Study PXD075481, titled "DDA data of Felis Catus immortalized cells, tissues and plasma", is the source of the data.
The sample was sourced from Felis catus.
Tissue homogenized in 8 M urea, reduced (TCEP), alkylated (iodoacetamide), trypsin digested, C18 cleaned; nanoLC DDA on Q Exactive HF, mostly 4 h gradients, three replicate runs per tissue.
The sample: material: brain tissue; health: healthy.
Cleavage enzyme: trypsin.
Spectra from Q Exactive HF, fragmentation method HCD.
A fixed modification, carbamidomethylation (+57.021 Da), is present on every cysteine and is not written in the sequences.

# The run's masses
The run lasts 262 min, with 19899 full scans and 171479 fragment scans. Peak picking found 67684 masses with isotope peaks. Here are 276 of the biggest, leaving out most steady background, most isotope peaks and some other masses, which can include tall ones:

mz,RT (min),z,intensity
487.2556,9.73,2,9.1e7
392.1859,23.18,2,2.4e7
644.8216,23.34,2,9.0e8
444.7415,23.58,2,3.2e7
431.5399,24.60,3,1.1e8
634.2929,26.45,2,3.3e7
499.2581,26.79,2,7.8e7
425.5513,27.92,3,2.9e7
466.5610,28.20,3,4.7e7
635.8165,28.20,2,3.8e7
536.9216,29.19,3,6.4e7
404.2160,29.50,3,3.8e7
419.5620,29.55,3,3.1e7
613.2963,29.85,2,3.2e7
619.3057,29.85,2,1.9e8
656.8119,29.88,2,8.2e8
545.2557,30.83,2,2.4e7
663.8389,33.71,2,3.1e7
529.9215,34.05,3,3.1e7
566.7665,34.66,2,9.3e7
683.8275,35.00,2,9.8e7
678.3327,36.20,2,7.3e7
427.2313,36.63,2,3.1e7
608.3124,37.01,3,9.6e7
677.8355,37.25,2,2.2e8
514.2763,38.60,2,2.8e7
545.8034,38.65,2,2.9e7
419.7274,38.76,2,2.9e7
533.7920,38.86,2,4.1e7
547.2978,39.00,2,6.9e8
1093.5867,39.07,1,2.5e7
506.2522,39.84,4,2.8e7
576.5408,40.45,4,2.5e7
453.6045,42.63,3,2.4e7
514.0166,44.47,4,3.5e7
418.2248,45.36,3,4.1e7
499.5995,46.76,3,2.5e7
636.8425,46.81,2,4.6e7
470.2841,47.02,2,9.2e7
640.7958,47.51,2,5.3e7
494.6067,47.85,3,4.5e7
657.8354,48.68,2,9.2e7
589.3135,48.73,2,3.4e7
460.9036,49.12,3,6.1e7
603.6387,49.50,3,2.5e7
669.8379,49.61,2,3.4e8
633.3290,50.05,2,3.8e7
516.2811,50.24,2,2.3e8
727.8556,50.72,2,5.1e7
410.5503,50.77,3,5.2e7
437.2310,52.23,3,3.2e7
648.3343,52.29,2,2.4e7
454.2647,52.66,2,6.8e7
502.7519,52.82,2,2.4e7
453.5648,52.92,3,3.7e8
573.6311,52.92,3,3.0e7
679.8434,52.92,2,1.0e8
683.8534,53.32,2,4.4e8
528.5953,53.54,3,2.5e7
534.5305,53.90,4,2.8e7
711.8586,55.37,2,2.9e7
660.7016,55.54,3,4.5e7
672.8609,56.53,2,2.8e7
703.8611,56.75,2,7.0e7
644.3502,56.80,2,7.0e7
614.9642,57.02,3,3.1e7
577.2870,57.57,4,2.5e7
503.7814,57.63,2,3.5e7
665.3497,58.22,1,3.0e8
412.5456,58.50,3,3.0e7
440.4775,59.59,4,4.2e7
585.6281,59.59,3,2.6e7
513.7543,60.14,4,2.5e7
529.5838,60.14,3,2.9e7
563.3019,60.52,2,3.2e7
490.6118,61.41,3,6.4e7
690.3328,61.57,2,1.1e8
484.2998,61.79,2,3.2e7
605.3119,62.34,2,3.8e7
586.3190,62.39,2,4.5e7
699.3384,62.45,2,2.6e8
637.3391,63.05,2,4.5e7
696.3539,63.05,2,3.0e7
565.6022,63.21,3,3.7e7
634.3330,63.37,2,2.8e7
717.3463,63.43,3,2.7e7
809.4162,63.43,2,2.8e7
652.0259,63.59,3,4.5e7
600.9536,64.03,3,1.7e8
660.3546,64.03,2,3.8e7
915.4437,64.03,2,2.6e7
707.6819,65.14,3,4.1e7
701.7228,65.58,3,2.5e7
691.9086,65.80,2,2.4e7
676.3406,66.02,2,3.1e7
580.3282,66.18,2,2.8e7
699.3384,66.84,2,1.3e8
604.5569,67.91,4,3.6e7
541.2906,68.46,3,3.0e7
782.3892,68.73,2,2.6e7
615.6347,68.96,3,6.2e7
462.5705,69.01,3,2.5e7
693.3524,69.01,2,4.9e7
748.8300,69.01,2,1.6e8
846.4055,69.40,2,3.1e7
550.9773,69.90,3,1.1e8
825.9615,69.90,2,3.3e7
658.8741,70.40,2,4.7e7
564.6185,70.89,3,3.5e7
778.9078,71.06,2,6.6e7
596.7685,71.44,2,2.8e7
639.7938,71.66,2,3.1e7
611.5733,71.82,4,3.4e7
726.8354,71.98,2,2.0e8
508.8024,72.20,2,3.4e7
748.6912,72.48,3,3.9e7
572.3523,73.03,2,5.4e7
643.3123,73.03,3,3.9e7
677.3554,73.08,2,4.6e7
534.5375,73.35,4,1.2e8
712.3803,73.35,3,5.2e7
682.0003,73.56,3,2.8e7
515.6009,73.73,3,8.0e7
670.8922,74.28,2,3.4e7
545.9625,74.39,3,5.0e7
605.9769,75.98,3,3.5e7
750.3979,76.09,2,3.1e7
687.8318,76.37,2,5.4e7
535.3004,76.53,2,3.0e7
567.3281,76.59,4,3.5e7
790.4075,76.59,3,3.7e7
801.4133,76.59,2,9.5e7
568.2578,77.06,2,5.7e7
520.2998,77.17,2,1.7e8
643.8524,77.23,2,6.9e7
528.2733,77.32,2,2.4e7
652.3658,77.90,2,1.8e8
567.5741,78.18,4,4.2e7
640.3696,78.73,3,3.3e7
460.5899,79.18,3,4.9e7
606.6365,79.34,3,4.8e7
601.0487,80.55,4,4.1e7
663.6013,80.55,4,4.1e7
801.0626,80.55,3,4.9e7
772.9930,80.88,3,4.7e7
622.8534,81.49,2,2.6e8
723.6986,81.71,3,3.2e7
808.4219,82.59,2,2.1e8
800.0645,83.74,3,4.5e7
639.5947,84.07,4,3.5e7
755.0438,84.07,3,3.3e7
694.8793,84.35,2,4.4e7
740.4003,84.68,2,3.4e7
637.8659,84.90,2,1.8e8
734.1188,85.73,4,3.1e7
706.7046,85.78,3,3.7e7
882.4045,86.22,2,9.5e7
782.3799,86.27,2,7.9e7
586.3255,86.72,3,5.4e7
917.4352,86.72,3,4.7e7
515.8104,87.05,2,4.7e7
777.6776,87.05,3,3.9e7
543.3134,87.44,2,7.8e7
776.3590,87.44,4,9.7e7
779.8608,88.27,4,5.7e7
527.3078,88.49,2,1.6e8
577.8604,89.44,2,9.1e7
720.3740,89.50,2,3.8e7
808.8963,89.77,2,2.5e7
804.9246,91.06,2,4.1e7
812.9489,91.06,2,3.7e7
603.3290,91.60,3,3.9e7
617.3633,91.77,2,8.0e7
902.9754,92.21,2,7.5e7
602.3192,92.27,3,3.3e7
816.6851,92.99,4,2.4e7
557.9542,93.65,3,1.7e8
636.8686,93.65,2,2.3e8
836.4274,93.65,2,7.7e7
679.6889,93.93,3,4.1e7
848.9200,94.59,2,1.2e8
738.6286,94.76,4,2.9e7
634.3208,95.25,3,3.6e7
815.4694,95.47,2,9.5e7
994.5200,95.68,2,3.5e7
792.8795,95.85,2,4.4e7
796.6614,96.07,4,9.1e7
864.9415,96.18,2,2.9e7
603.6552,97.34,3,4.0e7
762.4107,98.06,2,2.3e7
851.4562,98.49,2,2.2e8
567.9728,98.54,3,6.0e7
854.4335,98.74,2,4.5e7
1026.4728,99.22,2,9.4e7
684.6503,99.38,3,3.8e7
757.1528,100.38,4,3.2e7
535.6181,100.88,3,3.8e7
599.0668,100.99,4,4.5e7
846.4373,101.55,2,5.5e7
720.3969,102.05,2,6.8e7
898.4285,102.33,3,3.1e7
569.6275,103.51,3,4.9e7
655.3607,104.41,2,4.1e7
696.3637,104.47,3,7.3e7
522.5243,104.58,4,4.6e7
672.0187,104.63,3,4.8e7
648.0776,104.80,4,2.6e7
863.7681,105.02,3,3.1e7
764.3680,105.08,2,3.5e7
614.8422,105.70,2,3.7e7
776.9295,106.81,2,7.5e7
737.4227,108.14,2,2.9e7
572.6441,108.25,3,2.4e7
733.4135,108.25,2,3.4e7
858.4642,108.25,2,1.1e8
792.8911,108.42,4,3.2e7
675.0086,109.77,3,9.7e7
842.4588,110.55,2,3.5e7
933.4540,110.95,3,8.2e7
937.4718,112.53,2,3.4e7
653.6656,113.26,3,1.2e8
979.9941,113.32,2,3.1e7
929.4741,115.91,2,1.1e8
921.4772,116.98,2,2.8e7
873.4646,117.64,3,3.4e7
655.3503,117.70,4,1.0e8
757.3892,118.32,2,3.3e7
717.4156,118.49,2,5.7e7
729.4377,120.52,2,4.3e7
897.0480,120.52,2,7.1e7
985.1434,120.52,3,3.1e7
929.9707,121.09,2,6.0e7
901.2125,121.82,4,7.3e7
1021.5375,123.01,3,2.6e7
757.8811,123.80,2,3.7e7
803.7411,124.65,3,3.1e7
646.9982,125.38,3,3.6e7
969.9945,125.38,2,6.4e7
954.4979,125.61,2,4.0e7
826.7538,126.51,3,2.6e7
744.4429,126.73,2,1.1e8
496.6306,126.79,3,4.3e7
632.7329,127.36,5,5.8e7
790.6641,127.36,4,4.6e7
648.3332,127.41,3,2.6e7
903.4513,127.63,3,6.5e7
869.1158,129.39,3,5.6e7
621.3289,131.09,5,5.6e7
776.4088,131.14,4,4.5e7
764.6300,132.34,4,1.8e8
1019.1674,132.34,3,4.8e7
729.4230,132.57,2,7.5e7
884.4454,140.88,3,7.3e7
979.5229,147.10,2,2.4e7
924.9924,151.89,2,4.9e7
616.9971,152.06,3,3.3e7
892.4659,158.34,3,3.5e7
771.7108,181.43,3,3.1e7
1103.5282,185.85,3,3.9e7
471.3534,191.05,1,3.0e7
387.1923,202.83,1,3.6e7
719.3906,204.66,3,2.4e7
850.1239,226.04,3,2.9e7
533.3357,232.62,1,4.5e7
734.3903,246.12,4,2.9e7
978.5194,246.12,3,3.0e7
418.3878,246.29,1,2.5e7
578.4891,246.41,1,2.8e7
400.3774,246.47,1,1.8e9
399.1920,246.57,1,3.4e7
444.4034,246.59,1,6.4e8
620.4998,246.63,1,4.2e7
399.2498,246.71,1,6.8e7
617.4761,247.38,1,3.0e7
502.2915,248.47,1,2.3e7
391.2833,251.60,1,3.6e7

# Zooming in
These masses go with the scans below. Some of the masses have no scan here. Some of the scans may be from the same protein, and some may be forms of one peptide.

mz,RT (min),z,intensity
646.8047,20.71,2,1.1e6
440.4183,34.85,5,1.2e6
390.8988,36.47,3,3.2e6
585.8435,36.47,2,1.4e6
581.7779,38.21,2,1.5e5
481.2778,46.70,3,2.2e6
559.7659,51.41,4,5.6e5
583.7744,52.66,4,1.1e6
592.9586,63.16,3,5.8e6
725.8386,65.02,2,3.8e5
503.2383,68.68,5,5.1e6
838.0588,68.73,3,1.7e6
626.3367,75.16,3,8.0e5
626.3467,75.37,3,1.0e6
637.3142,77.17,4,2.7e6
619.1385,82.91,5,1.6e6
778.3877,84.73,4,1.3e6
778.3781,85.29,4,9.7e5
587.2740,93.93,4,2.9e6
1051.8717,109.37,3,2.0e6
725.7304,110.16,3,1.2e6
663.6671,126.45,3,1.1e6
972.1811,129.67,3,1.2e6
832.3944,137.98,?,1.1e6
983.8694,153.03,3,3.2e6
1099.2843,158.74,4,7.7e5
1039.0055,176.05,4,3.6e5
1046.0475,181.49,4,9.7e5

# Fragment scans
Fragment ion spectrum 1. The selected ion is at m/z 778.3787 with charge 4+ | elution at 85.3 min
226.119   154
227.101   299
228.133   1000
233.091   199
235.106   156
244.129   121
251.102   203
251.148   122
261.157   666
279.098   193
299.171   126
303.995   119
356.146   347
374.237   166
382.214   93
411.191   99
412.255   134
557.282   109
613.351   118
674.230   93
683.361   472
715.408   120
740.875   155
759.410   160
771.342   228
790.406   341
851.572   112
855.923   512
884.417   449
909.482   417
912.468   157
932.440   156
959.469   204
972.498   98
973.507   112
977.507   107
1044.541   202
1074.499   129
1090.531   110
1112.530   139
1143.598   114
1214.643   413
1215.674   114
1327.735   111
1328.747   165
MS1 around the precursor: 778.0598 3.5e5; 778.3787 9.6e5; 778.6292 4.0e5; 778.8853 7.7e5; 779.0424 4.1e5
Proposed peptide: LNFNKEGEPEELMVDNWRPAQPLNNR [90%]
Source protein: Carbonic anhydrase (CA2, A0ABI7XXQ5)
Matched peaks: 228.13 (b2) | 855.92 (y14++) | 683.36 (y11++) | 909.48 (y8) | 356.15 (EPE internal) | 790.41 (y13++) | 912.47 (y15++) | 932.44 (b8) | 740.88 (y12++) | 613.35 (y5)

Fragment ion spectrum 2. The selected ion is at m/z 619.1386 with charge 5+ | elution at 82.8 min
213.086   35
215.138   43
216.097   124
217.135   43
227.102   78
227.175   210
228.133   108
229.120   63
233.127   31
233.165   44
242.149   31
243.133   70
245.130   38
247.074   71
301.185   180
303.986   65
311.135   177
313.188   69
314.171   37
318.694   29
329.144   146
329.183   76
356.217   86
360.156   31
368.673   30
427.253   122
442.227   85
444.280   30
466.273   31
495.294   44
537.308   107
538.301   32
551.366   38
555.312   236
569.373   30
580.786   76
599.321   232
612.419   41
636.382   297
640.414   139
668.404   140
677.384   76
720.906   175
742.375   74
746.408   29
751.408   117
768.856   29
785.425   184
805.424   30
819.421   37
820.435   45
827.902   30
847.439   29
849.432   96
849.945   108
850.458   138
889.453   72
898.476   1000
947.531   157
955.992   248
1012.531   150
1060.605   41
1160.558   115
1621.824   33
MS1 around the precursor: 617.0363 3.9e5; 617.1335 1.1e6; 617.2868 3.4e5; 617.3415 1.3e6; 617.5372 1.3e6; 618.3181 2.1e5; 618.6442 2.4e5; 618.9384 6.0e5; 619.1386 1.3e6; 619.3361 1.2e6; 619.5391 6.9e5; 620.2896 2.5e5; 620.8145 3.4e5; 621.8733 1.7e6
Proposed peptide: LLEAQIATGGIIDPEESHRLPVDVAYKR with an M+1 precursor [99%]
Source protein: Plectin (PYGM, A0ABI7VTX6)
Matched peaks: 898.48 (y15++) | 636.38 (y5) | 955.99 (y16++) | 555.31 (b5) | 599.32 (y15+++) | 227.18 (b2) | 785.43 (y13++) | 311.14 (EAQ-H2O internal) | 720.91 (y12++) | 947.53 (y8) | 1012.53 (y17++) | 329.14 (EAQ internal) | 668.40 (b6) | 216.10 (TGG internal) | 427.25 (b4) | 751.41 (y6) | 228.13 (GGI internal) | 849.95 (y14++) | 537.31 (y4) | 356.22 (b3) | 442.23 (LEAQ internal) | 227.10 (PE internal) | 329.18 (TGGI internal) | 677.38 (y11++) | 243.13 (LE internal) | 313.19 (AQI internal) | 229.12 (ID internal) | 215.14 (LE-CO internal) | 1060.61 (y9) | 314.17 (LEA internal) | 213.09 (DP internal) | 466.27 (y3) | 242.15 (QI internal) | 318.69 (y5++)

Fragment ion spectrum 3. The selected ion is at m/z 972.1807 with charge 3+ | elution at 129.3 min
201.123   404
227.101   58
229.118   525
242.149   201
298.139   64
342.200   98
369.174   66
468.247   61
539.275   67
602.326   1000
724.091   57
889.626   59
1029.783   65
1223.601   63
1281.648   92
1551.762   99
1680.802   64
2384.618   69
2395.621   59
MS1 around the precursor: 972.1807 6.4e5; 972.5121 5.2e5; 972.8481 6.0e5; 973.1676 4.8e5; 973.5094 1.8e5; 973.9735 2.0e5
Proposed peptide: DLLQPEAAVALLEAQAGTGHVIDPATSAR [60%]
Source protein: Plectin (PYGM, A0ABI7VTX6), if the peptide is right
Matched peaks: 602.33 (y6) | 229.12 (b2) | 201.12 (a2) | 242.15 (LQ internal) | 1551.76 (y16) | 342.20 (b3) | 1281.65 (y13) | 539.28 (PEAAVA internal) | 369.17 (PEAA internal) | 298.14 (PEA internal) | 1680.80 (y17) | 227.10 (PE internal)

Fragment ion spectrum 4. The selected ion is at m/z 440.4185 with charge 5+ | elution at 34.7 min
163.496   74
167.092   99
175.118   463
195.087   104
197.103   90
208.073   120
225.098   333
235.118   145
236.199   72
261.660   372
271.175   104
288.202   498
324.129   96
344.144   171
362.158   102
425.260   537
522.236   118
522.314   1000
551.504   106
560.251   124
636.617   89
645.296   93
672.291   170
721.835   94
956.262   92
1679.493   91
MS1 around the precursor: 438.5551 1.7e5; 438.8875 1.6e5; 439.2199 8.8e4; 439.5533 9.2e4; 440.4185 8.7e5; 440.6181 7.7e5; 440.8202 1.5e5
Proposed peptide: SHHGEHERPEFVAYPHLR [90%]
Source protein: Cytochrome c oxidase polypeptide VIa (A0ABI8A0V8)
Matched peaks: 522.31 (y4) | 425.26 (y3) | 288.20 (y2) | 175.12 (y1) | 261.66 (y4++) | 225.10 (b2) | 344.14 (b3-H2O) | 672.29 (b11++) | 235.12 (PH internal) | 271.18 (y2-NH3) | 195.09 (HG internal) | 362.16 (b3) | 167.09 (HG-CO internal) | 324.13 (HGE internal) | 721.84 (b12++) | 197.10 (a2)

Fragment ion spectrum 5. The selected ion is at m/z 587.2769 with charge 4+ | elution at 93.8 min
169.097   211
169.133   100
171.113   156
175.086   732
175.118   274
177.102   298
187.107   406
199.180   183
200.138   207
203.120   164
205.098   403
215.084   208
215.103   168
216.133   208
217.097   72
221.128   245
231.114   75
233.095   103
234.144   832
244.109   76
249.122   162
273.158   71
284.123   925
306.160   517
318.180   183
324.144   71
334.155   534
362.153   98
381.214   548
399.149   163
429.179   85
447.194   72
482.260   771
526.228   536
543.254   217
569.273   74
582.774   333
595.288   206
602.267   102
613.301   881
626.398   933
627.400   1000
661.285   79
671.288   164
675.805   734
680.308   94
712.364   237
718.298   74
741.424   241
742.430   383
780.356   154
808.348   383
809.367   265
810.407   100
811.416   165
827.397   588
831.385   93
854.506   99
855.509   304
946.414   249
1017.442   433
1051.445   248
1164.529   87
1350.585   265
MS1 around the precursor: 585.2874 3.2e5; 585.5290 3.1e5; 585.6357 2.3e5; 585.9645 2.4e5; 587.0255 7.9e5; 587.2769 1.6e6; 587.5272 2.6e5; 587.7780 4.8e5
Proposed peptide: FWAHEHWGLADPADVMTFSK with an M+1 precursor [99%]
Source protein: 4-aminobutyrate aminotransferase, mitochondrial (ABAT, A0ABI7WQ92)
Matched peaks: 284.12 (ADP internal) | 613.30 (y5) | 234.14 (y2) | 482.26 (y4) | 675.81 (b11++) | 827.40 (y7) | 381.21 (y3) | 526.23 (b8++) | 334.16 (b2) | 306.16 (a2) | 187.11 (DV-CO internal) | 808.35 (b6) | 582.77 (b9++) | 1350.59 (b11) | 1051.45 (b8) | 221.13 (TF-CO internal) | 712.36 (y6) | 169.10 (PA internal) | 215.08 (MT-H2O internal) | 216.13 (y2-H2O) | 595.29 (y5-H2O) | 215.10 (DV internal) | 203.12 (VM-CO internal) | 671.29 (b5) | 399.15 (DPAD internal) | 249.12 (TF internal) | 171.11 (GL internal) | 780.36 (a6) | 233.10 (MT internal) | 1164.53 (b9) | 244.11 (WG internal) | 231.11 (VM internal) | 324.14 (HW internal)

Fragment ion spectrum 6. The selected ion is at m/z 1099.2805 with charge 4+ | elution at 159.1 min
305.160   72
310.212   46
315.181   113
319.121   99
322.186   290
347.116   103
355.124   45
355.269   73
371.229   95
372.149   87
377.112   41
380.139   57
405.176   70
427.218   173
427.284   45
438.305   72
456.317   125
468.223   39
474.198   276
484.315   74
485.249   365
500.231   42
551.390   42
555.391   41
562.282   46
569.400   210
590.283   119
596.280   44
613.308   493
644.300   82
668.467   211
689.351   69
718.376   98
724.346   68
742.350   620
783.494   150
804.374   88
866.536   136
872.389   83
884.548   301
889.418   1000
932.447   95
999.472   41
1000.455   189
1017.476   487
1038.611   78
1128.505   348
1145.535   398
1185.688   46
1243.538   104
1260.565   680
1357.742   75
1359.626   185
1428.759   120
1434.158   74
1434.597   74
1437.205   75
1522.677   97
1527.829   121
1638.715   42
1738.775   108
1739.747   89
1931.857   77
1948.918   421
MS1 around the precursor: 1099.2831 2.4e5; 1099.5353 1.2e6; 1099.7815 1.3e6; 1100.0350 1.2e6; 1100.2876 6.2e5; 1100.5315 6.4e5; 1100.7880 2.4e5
Proposed peptide: LKLTIVDTPGFGDAVNNSECWKPITDYVDQQFEQYFR [99%]
Source protein: Septin (SEPTIN5, A0ABI7YMP8)
Matched peaks: 889.42 (y6) | 1260.57 (y9) | 742.35 (y5) | 613.31 (y4) | 1017.48 (y7) | 1948.92 (y15) | 1145.54 (y8) | 485.25 (y3) | 1128.51 (y8-NH3) | 884.55 (b8) | 322.19 (y2) | 474.20 (PGFGD internal) | 668.47 (b6) | 569.40 (b5) | 1000.46 (y7-NH3) | 1359.63 (y10) | 427.22 (PITD internal) | 783.49 (b7) | 866.54 (b8-H2O) | 456.32 (b4) | 1527.83 (b15) | 1428.76 (b14) | 590.28 (PITDY internal) | 315.18 (WK internal) | 1738.78 (y13) | 1243.54 (y9-NH3) | 347.12 (CW internal) | 319.12 (CW-CO internal) | 1522.68 (y11) | 372.15 (DQQ internal) | 872.39 (y6-NH3) | 1038.61 (b10) | 1931.86 (y15-NH3) | 1357.74 (b13) | 1434.16 (y22++) | 355.27 (b3) | 305.16 (y2-NH3) | 438.31 (b4-H2O) | 405.18 (QFE internal) | 689.35 (PITDYV internal) | 724.35 (y5-H2O) | 1185.69 (b11) | 596.28 (y4-NH3) | 551.39 (b5-H2O) | 500.23 (y7-H2O++) | 999.47 (y7-H2O) | 377.11 (SEC internal) | 468.22 (y3-NH3)

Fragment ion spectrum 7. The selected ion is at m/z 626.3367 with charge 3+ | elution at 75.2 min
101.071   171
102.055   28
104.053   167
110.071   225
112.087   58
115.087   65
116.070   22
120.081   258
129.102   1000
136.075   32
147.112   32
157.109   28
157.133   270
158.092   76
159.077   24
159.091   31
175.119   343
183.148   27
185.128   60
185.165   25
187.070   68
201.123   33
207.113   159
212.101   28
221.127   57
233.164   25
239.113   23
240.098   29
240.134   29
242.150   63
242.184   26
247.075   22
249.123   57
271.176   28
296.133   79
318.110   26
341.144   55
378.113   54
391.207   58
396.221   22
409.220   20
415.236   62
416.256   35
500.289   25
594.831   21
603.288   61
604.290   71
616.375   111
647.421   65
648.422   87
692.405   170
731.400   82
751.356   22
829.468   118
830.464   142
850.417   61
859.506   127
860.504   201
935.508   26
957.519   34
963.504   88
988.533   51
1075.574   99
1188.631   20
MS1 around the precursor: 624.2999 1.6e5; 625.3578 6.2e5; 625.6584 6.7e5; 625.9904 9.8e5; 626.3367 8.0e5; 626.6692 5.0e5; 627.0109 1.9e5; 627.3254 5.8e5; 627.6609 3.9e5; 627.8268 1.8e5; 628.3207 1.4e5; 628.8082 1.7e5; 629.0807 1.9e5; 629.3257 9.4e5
Proposed peptide: ALQQTFLSEKDSLLQR [99%]
Source protein: Plectin (PYGM, A0ABI7VTX6)
Matched peaks: 175.12 (y1) | 157.13 (a2) | 120.08 (F immonium) | 101.07 (Q immonium) | 859.51 (y7) | 616.38 (y5) | 1075.57 (y9) | 731.40 (y6) | 158.09 (y1-NH3) | 185.13 (b2) | 112.09 (R-NH3 immonium) | 988.53 (y8) | 416.26 (y3) | 157.11 (y1-H2O) | 102.06 (E immonium) | 594.83 (y10++)

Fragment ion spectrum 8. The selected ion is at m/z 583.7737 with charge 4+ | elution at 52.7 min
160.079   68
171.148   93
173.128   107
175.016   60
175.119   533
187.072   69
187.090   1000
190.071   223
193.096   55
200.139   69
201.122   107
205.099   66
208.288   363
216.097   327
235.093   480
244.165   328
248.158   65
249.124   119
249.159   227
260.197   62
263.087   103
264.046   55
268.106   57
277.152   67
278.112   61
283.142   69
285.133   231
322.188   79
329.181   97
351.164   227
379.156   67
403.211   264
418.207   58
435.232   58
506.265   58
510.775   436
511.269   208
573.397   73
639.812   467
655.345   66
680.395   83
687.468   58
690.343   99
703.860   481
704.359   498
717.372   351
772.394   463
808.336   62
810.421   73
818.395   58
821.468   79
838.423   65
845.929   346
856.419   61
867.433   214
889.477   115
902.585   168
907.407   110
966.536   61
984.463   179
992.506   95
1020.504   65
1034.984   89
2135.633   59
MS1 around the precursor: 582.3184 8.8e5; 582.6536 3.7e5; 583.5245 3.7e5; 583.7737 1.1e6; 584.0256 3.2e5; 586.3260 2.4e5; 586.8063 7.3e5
Proposed peptide: MMTGGYFHKEEFRPNAPYR with an M+1 precursor [99%]
Source protein: 4-aminobutyrate aminotransferase, mitochondrial (ABAT, A0ABI7WQ92)
Matched peaks: 175.12 (y1) | 704.36 (y11++ iso1) | 703.86 (y11++) | 235.09 (a2) | 639.81 (y10++) | 772.39 (y12++) | 510.78 (y8++) | 717.37 (y6) | 845.93 (y13++) | 216.10 (TGG internal) | 984.46 (y16++) | 263.09 (b2) | 690.34 (y17+++) | 1034.98 (y17++) | 278.11 (GGY internal) | 418.21 (y3-NH3) | 506.27 (y4) | 435.23 (y3)

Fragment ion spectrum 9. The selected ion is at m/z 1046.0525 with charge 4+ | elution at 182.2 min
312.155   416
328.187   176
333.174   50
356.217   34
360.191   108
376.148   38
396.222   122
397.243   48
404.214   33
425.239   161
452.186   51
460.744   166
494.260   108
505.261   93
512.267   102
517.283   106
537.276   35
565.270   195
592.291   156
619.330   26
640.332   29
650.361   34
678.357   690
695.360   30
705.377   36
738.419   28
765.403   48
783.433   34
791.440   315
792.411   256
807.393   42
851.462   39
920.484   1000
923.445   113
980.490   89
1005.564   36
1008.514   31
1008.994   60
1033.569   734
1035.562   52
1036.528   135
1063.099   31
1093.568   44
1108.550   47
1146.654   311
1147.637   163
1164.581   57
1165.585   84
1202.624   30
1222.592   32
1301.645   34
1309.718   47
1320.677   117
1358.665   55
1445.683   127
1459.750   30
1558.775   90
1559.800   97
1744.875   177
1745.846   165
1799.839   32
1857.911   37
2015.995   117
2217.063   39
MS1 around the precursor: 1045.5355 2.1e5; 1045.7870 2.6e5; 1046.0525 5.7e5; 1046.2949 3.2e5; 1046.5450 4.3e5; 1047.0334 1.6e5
Proposed peptide: HAQDLILEIIYTEPVDLSLGTLGEISGHQLMSLSTADAK with an M+2 precursor [99%]
Source protein: Phytanoyl-CoA hydroxylase-interacting protein (PHYHIP, A0ABI7Y4M5)
Matched peaks: 920.48 (b8) | 1033.57 (b9) | 678.36 (b6) | 312.16 (PVD internal) | 791.44 (b7) | 1146.65 (b10) | 792.41 (y8) | 565.27 (b5) | 1744.88 (y17) | 328.19 (VDL internal) | 460.74 (b8++) | 425.24 (PVDL internal) | 592.29 (y6) | 1036.53 (y10) | 1445.68 (y14) | 396.22 (b7++) | 1320.68 (y26++) | 2016.00 (y20) | 923.45 (y9) | 517.28 (b9++) | 512.27 (PVDLS internal) | 505.26 (y5) | 1558.78 (y15) | 1165.59 (y11 iso1) | 1164.58 (y11) | 1358.67 (y13) | 452.19 (b4) | 333.17 (y3) | 1108.55 (y22++) | 1309.72 (b11) | 1857.91 (y18) | 1005.56 (a9) | 705.38 (y7) | 537.28 (a5) | 1301.65 (y12) | 650.36 (a6) | 356.22 (ILE internal) | 404.21 (y4) | 1008.51 (y20++)

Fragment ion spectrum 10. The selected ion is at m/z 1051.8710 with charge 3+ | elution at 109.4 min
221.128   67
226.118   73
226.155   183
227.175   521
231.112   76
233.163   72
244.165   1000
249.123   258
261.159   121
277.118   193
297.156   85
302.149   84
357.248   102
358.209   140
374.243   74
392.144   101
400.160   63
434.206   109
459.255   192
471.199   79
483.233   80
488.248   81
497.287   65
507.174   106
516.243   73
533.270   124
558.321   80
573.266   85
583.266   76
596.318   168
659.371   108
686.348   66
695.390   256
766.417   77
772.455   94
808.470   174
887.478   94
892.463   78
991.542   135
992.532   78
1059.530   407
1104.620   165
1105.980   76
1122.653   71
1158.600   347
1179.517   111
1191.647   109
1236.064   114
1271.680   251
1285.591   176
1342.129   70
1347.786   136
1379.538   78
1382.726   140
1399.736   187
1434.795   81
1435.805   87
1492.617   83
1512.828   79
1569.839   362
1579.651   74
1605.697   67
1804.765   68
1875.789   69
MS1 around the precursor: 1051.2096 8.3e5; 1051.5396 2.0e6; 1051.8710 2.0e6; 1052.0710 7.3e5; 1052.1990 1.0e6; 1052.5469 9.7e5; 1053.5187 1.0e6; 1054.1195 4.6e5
Proposed peptide: IIFEDDQCLAFHDISPQAPTHFLVIPK with an M+2 precursor [85%] or IIFEDDQ[Deamidated]CLAFHDISPQAPTHFLVIPK with an M+1 precursor [5%]
Source protein: Histidine triad nucleotide binding protein 1 (HINT1, A0ABI7YBX7)
Matched peaks (best match): 244.17 (y2) | 227.18 (b2) | 695.39 (PTHFLV internal) | 226.16 (y2-H2O) | 596.32 (PTHFL internal) | 1347.79 (y12) | 507.17 (FEDD internal) | 357.25 (y3) | 392.14 (FED internal) | 1435.81 (y13 iso1) | 297.16 (PQA internal) | 1434.80 (y13) | 483.23 (PTHF internal) | 471.20 (AFHD internal) | 374.24 (b3) | 1122.65 (y10) | 497.29 (HFLV internal) | 400.16 (FHD internal)

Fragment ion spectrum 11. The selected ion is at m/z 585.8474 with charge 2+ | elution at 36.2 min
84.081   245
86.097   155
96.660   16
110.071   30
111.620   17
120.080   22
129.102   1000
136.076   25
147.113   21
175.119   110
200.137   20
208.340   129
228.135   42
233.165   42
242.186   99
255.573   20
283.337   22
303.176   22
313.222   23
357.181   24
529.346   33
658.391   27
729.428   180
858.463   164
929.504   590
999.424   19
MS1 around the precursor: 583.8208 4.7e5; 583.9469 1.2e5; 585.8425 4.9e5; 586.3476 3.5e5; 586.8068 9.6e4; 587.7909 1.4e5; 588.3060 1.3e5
Proposed peptide: LKAEAELLQR [99%]
Source protein: Plectin (PYGM, A0ABI7VTX6)
Matched peaks: 929.50 (y8) | 84.08 (K-NH3 immonium) | 729.43 (y6) | 858.46 (y7) | 86.10 (L/I immonium) | 175.12 (y1) | 242.19 (b2) | 529.35 (y4) | 658.39 (y5) | 313.22 (b3) | 303.18 (y2) | 200.14 (KA internal)

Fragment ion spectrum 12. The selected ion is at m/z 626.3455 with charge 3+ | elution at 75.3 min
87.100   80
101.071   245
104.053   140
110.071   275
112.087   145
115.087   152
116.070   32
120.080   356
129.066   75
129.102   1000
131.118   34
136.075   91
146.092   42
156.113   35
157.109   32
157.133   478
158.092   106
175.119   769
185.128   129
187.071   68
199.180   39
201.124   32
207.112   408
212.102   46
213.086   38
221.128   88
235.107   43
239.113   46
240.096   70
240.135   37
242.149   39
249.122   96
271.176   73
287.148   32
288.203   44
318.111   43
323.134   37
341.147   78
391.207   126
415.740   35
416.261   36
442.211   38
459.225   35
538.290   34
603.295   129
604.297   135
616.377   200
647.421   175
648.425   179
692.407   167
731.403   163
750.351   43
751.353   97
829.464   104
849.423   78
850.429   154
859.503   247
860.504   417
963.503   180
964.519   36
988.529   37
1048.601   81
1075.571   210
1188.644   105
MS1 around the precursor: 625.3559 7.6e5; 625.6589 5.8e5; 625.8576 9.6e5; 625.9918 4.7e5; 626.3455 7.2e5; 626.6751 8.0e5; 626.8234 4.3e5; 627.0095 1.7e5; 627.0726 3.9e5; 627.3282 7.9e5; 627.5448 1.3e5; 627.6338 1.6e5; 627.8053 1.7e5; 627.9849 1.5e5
The same precursor as scan 7 and at about the same time. Shared peaks include scan 7's b2, y1, y3, y5, y6, y7 and y9.
Proposed peptide: ALQQTFLSEKDSLLQR [95%]
Source protein: Plectin (PYGM, A0ABI7VTX6)
Matched peaks: 175.12 (y1) | 157.13 (a2) | 120.08 (F immonium) | 859.50 (y7) | 101.07 (Q immonium) | 1075.57 (y9) | 616.38 (y5) | 731.40 (y6) | 112.09 (R-NH3 immonium) | 185.13 (b2) | 158.09 (y1-NH3) | 416.26 (y3) | 538.29 (y9++) | 157.11 (y1-H2O)
Another precursor seems to contribute: SFRPDFVLIR [z=2] - 235.11 (b2) | 288.20 (y2) | 391.21 (b3) | 647.42 (y5) | 750.35 (b6) | 849.42 (b7)

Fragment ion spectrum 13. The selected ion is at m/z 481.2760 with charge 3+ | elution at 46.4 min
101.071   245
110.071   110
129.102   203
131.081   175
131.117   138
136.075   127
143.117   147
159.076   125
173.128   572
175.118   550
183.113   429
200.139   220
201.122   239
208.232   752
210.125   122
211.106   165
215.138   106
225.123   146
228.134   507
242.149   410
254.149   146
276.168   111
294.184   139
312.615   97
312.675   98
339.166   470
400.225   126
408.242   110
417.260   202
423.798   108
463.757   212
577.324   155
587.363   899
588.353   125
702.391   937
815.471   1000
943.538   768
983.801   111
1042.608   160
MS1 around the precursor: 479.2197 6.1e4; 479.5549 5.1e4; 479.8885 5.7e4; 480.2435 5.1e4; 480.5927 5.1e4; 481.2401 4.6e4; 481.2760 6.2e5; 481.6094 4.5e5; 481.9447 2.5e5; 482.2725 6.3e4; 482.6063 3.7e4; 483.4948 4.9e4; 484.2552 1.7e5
Proposed peptide: ASLQVQLDAVNKR [99%]
Source protein: Tripartite motif-containing protein 2 (TRIM2, A0ABI7ZAH0)
Matched peaks: 815.47 (y7) | 702.39 (y6) | 587.36 (y5) | 943.54 (y8) | 173.13 (SL-CO internal) | 175.12 (y1) | 228.13 (QV internal) | 183.11 (SL-H2O internal) | 242.15 (LQ internal) | 101.07 (Q immonium) | 201.12 (SL internal) | 200.14 (QV-CO internal) | 463.76 (y8-NH3++) | 417.26 (y3) | 131.08 (a2) | 1042.61 (y9) | 577.32 (y10-NH3++) | 254.15 (b3-H2O) | 294.18 (y5++) | 400.23 (b4) | 159.08 (b2) | 408.24 (y7++)

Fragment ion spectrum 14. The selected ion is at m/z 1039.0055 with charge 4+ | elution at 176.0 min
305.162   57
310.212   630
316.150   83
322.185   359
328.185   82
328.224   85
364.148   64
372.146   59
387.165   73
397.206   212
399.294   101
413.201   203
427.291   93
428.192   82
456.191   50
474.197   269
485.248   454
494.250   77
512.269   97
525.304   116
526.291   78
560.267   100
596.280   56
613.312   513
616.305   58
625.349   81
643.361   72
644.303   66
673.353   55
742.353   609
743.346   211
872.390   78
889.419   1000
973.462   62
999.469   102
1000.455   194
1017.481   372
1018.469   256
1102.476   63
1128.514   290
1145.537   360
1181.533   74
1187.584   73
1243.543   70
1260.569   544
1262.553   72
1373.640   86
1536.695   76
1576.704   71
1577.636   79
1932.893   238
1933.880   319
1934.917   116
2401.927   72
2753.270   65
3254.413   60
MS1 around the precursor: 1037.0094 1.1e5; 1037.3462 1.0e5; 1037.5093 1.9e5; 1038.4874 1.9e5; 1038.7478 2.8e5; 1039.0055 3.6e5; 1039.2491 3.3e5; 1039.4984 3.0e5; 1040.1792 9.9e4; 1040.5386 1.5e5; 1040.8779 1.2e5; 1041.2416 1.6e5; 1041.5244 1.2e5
Against scan 6, this peptide measures about 241.10 Da lighter. Shared peaks include scan 6's y2, y3, y4, y5, y6, y7, y8 and y9.
Proposed peptide: LTIVDTPGFGDAVNNSECWKPITDYVDQQFEQYFR [90%]
Source protein: Septin (SEPTIN5, A0ABI7YMP8)
Matched peaks: 889.42 (y6) | 310.21 (b3-H2O) | 742.35 (y5) | 1260.57 (y9) | 613.31 (y4) | 485.25 (y3) | 1017.48 (y7) | 1145.54 (y8) | 322.19 (y2) | 1128.51 (y8-NH3) | 474.20 (PGFGD internal) | 413.20 (VDTP internal) | 1000.46 (y7-NH3) | 999.47 (y7-H2O) | 399.29 (a4) | 427.29 (b4) | 328.22 (b3) | 316.15 (VDT internal) | 328.19 (IVD internal) | 625.35 (b6-H2O) | 872.39 (y6-NH3) | 1187.58 (b12) | 643.36 (b6) | 1576.70 (y25++) | 1243.54 (y9-NH3) | 2753.27 (y21) | 305.16 (y2-NH3) | 596.28 (y4-NH3)

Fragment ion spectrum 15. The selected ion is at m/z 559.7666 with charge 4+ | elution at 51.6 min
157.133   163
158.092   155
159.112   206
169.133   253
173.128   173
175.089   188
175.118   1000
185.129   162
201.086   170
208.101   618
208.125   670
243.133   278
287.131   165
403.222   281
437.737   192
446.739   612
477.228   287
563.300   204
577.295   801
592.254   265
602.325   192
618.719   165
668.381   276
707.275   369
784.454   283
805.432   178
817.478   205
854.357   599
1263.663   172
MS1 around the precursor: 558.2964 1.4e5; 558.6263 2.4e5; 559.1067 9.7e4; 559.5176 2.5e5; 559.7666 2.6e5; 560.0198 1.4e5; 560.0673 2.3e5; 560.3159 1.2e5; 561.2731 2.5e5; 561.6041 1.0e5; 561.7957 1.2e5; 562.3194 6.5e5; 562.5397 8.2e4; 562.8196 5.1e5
Proposed peptide: RIINNGHSFNVEFDDSQDK with an M+1 precursor [90%]
Source protein: Carbonic anhydrase (CA2, A0ABI7XXQ5)
Matched peaks: 577.30 (b10++) | 446.74 (b8++) | 707.28 (y6) | 477.23 (y4) | 403.22 (b7++) | 668.38 (b6) | 592.25 (y5) | 437.74 (b8-H2O++) | 805.43 (b7)

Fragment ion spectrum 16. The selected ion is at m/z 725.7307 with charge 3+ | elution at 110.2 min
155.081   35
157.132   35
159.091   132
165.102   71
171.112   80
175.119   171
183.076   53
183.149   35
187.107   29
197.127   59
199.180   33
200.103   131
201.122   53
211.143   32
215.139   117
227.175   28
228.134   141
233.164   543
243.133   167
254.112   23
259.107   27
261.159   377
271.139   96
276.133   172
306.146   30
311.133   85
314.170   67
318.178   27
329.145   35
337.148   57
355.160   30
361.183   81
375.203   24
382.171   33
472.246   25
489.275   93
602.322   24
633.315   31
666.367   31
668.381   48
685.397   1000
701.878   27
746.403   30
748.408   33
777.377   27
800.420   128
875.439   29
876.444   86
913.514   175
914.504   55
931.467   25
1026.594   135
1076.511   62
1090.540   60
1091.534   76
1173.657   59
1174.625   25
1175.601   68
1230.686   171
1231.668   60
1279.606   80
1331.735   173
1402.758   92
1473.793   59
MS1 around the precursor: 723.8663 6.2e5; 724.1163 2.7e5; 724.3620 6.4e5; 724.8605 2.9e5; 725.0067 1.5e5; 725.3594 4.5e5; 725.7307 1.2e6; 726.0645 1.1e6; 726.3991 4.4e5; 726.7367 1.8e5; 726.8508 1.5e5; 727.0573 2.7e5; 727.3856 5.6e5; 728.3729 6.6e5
Proposed peptide: FLLEAQAATGFLLDPVKGER [99%]
Source protein: Plectin (PYGM, A0ABI7VTX6)
Matched peaks: 685.40 (y6) | 233.16 (a2) | 261.16 (b2) | 913.51 (y8) | 1331.74 (y12) | 1230.69 (y11) | 175.12 (y1) | 243.13 (LE internal) | 1026.59 (y9) | 200.10 (AQ internal) | 800.42 (y7) | 215.14 (LE-CO internal) | 271.14 (AQA internal) | 489.28 (y4) | 1402.76 (y13) | 311.13 (EAQ-H2O internal) | 361.18 (y3) | 314.17 (LEA internal) | 1473.79 (y14) | 1173.66 (y10) | 197.13 (PV internal) | 668.38 (y6-NH3) | 329.15 (EAQ internal) | 199.18 (LL-CO internal) | 666.37 (y12++) | 306.15 (TGF internal) | 227.18 (LL internal) | 318.18 (GFL internal) | 701.88 (y13++) | 472.25 (y4-NH3)
Another precursor seems to contribute: VAGMDVELTVEER [z=2] - 171.11 (b2) | 228.13 (b3) | 633.32 (y5) | 746.40 (y6) | 875.44 (y7)

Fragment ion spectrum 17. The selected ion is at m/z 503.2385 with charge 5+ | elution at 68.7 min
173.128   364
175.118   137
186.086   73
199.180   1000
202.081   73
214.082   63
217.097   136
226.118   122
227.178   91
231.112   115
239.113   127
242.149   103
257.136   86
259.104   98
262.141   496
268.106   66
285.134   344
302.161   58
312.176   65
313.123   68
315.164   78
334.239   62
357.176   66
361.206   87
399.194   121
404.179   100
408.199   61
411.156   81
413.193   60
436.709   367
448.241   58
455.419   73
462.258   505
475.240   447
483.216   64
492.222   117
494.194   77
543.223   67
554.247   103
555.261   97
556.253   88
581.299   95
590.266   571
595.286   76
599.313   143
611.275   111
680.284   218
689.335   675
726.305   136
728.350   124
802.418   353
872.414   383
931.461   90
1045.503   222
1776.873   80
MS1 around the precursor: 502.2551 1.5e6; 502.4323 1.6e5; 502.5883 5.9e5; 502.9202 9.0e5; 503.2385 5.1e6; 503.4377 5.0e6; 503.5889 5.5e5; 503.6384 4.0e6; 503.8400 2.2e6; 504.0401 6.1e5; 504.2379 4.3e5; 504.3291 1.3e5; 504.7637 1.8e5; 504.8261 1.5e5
Proposed peptide: LIQFHFHWGSSDGQGSEHTVDK [90%]
Source protein: Carbonic anhydrase (CA2, A0ABI7XXQ5)
Matched peaks: 199.18 (a2) | 462.26 (y4) | 262.14 (y2) | 872.41 (y8) | 436.71 (y8++) | 599.31 (y5) | 728.35 (y6) | 399.19 (y7-H2O++) | 492.22 (y9-NH3++) | 581.30 (y5-H2O) | 227.18 (b2) | 361.21 (y3) | 408.20 (y7++) | 413.19 (QFH internal)

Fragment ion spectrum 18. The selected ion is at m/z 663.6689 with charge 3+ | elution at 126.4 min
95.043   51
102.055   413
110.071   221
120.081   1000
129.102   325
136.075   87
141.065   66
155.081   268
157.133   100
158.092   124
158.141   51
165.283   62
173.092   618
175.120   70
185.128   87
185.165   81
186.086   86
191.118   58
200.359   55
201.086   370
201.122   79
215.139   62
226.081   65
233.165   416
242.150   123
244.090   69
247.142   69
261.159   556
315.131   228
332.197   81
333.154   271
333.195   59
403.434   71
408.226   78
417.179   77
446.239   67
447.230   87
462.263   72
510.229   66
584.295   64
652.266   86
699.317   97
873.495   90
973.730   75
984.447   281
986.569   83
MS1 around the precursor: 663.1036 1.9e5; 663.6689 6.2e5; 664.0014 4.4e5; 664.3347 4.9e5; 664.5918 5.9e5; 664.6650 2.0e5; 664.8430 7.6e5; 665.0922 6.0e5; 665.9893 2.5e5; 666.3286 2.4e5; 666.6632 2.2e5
Proposed peptide: AENAFLFLVGLDDHNWK [90%]
Source protein: Acyl-CoA thioesterase 2 (LOC101092274, A0ABI8A1C5)
Matched peaks: 120.08 (F immonium) | 173.09 (a2) | 102.06 (E immonium) | 201.09 (b2) | 129.10 (y1-H2O) | 984.45 (y8) | 333.15 (NAF internal) | 315.13 (b3) | 110.07 (H immonium) | 699.32 (y5) | 447.23 (y3) | 332.20 (AFL internal) | 408.23 (FLF internal) | 446.24 (NAFL internal) | 584.30 (y4) | 333.20 (y2)

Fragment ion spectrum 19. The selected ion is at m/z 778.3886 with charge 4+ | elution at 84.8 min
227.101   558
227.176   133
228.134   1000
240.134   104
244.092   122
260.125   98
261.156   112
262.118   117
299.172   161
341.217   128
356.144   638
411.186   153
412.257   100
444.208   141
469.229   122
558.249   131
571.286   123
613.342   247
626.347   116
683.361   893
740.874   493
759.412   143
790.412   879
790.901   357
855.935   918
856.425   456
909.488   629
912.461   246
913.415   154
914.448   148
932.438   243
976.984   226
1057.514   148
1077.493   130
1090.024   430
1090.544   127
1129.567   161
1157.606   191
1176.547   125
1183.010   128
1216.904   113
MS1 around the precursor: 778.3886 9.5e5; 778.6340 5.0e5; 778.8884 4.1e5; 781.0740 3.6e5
The same precursor as scan 1 and at about the same time. The peaks in common include that scan's b8, y5, y8, y11++, y12++, y13++, y14++ and y15++.
Proposed peptide: LNFNKEGEPEELMVDNWRPAQPLNNR [90%]
Source protein: Carbonic anhydrase (CA2, A0ABI7XXQ5)
Matched peaks: 228.13 (b2) | 855.94 (y14++) | 683.36 (y11++) | 790.41 (y13++) | 356.14 (EPE internal) | 909.49 (y8) | 227.10 (EP internal) | 740.87 (y12++) | 1090.02 (y18++) | 613.34 (y5) | 912.46 (y15++) | 932.44 (b8) | 976.98 (y16++) | 914.45 (b8-H2O) | 444.21 (KEGE internal) | 1176.55 (b20-H2O++) | 469.23 (PEEL internal) | 262.12 (NF internal) | 626.35 (y10++)

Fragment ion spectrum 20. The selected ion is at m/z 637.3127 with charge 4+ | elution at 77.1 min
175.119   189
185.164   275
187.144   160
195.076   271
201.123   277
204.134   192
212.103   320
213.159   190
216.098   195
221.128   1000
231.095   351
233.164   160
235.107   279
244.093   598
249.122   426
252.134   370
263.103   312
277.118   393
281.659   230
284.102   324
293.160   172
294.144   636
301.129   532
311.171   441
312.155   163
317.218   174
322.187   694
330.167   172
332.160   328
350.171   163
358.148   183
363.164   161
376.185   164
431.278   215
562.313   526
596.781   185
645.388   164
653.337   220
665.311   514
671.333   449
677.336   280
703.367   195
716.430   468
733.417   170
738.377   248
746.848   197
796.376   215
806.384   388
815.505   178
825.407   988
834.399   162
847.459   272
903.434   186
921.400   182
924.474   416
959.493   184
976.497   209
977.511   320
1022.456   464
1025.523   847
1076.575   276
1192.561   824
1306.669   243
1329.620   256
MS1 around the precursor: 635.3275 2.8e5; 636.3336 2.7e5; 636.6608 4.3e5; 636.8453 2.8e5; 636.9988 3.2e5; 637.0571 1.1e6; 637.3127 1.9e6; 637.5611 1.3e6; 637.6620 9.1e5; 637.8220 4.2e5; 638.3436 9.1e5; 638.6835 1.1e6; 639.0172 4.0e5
Proposed peptide: NPVWNETLVYHGITDEDMQRK with an M+1 precursor [95%]
Source protein: Rabphilin 3A (RPH3A, A0ABI7YCX7)
Matched peaks: 1192.56 (y10) | 294.14 (b3-NH3) | 562.31 (y4) | 665.31 (y11++) | 1022.46 (y8) | 311.17 (b3) | 806.38 (y6) | 212.10 (b2) | 677.34 (y5) | 195.08 (b2-NH3) | 1329.62 (y11) | 281.66 (y4++) | 431.28 (y3) | 796.38 (y13++) | 746.85 (y12++) | 903.43 (y15++) | 596.78 (y10++) | 358.15 (YHG internal) | 921.40 (y7) | 293.16 (b3-H2O) | 330.17 (y5-H2O++)

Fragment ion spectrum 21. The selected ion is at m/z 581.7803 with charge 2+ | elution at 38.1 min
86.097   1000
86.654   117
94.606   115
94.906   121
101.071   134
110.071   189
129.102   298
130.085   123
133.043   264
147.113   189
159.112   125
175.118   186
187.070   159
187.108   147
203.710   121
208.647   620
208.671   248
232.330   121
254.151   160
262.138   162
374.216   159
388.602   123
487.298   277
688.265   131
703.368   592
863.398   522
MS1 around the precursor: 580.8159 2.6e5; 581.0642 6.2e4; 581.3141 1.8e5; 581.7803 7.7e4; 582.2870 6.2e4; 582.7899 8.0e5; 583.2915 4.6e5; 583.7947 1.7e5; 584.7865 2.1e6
Proposed peptide: EGLCSELQAR [99%]
Source protein: Plectin (PYGM, A0ABI7VTX6)
Matched peaks: 86.10 (L/I immonium) | 703.37 (y6) | 863.40 (y7) | 487.30 (y4) | 133.04 (C(cam) immonium) | 175.12 (y1) | 374.22 (y3) | 187.07 (b2) | 101.07 (Q immonium)

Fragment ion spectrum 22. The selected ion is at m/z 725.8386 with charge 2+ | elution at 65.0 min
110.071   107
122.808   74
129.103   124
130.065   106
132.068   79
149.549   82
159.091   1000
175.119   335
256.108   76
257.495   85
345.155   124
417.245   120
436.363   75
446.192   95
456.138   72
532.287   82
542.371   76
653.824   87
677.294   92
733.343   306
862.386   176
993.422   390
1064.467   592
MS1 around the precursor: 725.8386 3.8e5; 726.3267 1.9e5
Proposed peptide: ISWAMENSDLER [99%]
Source protein: Phytanoyl-CoA hydroxylase-interacting protein (PHYHIP, A0ABI7Y4M5)
Matched peaks: 159.09 (W immonium) | 1064.47 (y9) | 993.42 (y8) | 175.12 (y1) | 733.34 (y6) | 862.39 (y7) | 345.16 (SWA internal) | 417.25 (y3)

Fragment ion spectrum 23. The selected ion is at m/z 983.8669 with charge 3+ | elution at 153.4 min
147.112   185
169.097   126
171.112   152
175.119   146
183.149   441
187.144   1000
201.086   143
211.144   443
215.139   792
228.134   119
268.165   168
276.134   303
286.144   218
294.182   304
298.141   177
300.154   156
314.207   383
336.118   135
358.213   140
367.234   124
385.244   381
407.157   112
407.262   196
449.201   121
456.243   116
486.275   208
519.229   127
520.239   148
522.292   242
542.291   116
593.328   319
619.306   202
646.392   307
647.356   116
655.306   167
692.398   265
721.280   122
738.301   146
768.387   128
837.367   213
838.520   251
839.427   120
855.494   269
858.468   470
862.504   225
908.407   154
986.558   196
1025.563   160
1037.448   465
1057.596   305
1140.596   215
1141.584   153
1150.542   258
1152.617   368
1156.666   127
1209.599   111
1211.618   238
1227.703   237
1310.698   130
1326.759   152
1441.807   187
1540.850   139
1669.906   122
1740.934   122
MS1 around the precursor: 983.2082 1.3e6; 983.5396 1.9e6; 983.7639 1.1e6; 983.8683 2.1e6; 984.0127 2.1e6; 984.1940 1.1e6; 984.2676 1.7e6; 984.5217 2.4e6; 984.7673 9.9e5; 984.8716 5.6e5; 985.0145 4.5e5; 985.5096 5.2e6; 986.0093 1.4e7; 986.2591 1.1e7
Proposed peptide: APALGGSFTGLEPMGLLWALEPEKPLVR [60%]
Source protein: Acyl-CoA thioesterase 2 (LOC101092274, A0ABI8A1C5), if the peptide is right
Matched peaks: 838.52 (y7) | 175.12 (y1) | 169.10 (b2)
Another precursor seems to contribute: TIVAINKDPEAPIFQVADYGIVADLFK [z=3] - 147.11 (y1) | 215.14 (b2) | 294.18 (y2) | 314.21 (b3) | 385.24 (b4) | 407.26 (y3) | 522.29 (y4) | 593.33 (y5) | 692.40 (y6) | 855.49 (b8) | 862.50 (y8) | 1025.56 (y9) | 1140.60 (y10) | 1310.70 (y12)

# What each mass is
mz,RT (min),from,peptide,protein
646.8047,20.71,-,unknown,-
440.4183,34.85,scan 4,SHHGEHERPEFVAYPHLR,Cytochrome c oxidase polypeptide VIa (A0ABI8A0V8)
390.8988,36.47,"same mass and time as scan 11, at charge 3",LKAEAELLQR,PYGM
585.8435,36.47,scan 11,LKAEAELLQR,PYGM
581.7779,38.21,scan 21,EGLCSELQAR,PYGM
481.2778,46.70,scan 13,ASLQVQLDAVNKR,TRIM2
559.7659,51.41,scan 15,RIINNGHSFNVEFDDSQDK with an M+1 precursor,CA2
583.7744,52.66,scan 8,MMTGGYFHKEEFRPNAPYR with an M+1 precursor,ABAT
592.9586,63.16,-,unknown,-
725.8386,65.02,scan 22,ISWAMENSDLER,PHYHIP
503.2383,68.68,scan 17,LIQFHFHWGSSDGQGSEHTVDK,CA2
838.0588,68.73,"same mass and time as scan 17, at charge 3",LIQFHFHWGSSDGQGSEHTVDK,CA2
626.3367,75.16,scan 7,ALQQTFLSEKDSLLQR,PYGM
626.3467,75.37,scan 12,ALQQTFLSEKDSLLQR,PYGM
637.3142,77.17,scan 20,NPVWNETLVYHGITDEDMQRK with an M+1 precursor,RPH3A
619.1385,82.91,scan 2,LLEAQIATGGIIDPEESHRLPVDVAYKR with an M+1 precursor,PYGM
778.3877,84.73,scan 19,LNFNKEGEPEELMVDNWRPAQPLNNR,CA2
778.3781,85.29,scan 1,LNFNKEGEPEELMVDNWRPAQPLNNR,CA2
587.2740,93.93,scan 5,FWAHEHWGLADPADVMTFSK with an M+1 precursor,ABAT
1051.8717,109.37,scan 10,IIFEDDQCLAFHDISPQAPTHFLVIPK with an M+2 precursor,HINT1
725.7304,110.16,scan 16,FLLEAQAATGFLLDPVKGER,PYGM
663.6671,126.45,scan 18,AENAFLFLVGLDDHNWK,Acyl-CoA thioesterase 2 (A0ABI8A1C5)
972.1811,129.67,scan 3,DLLQPEAAVALLEAQAGTGHVIDPATSAR (uncertain),"PYGM, if the peptide is right"
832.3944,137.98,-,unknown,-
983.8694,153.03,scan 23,APALGGSFTGLEPMGLLWALEPEKPLVR (uncertain),"Acyl-CoA thioesterase 2 (A0ABI8A1C5), if the peptide is right"
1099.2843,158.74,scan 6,LKLTIVDTPGFGDAVNNSECWKPITDYVDQQFEQYFR,SEPTIN5
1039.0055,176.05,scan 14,LTIVDTPGFGDAVNNSECWKPITDYVDQQFEQYFR,SEPTIN5
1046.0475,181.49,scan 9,HAQDLILEIIYTEPVDLSLGTLGEISGHQLMSLSTADAK with an M+2 precursor,PHYHIP

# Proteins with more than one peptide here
- Scans 1, 15, 17 and 19: 3 peptides of Carbonic anhydrase (CA2, A0ABI7XXQ5). These scans cover residues 61-79, 93-114 and 231-256 of its 263 residues.
- Scans 2, 7, 11, 12, 16 and 21: 5 peptides of Plectin (PYGM, A0ABI7VTX6). These scans cover residues 2711-2720, 2876-2891, 3608-3617, 4108-4127 and 4428-4455 of its 4933 residues. Scan 3 may belong here too.
- Scans 5 and 8: 2 peptides of 4-aminobutyrate aminotransferase, mitochondrial (ABAT, A0ABI7WQ92). These scans cover residues 338-357 and 359-377 of its 500 residues.
- Scans 6 and 14: 2 peptides of Septin (SEPTIN5, A0ABI7YMP8). These scans cover residues 150-186 of its 417 residues.
- Scans 9 and 22: 2 peptides of Phytanoyl-CoA hydroxylase-interacting protein (PHYHIP, A0ABI7Y4M5). These scans cover residues 50-61 and 306-344 of its 358 residues.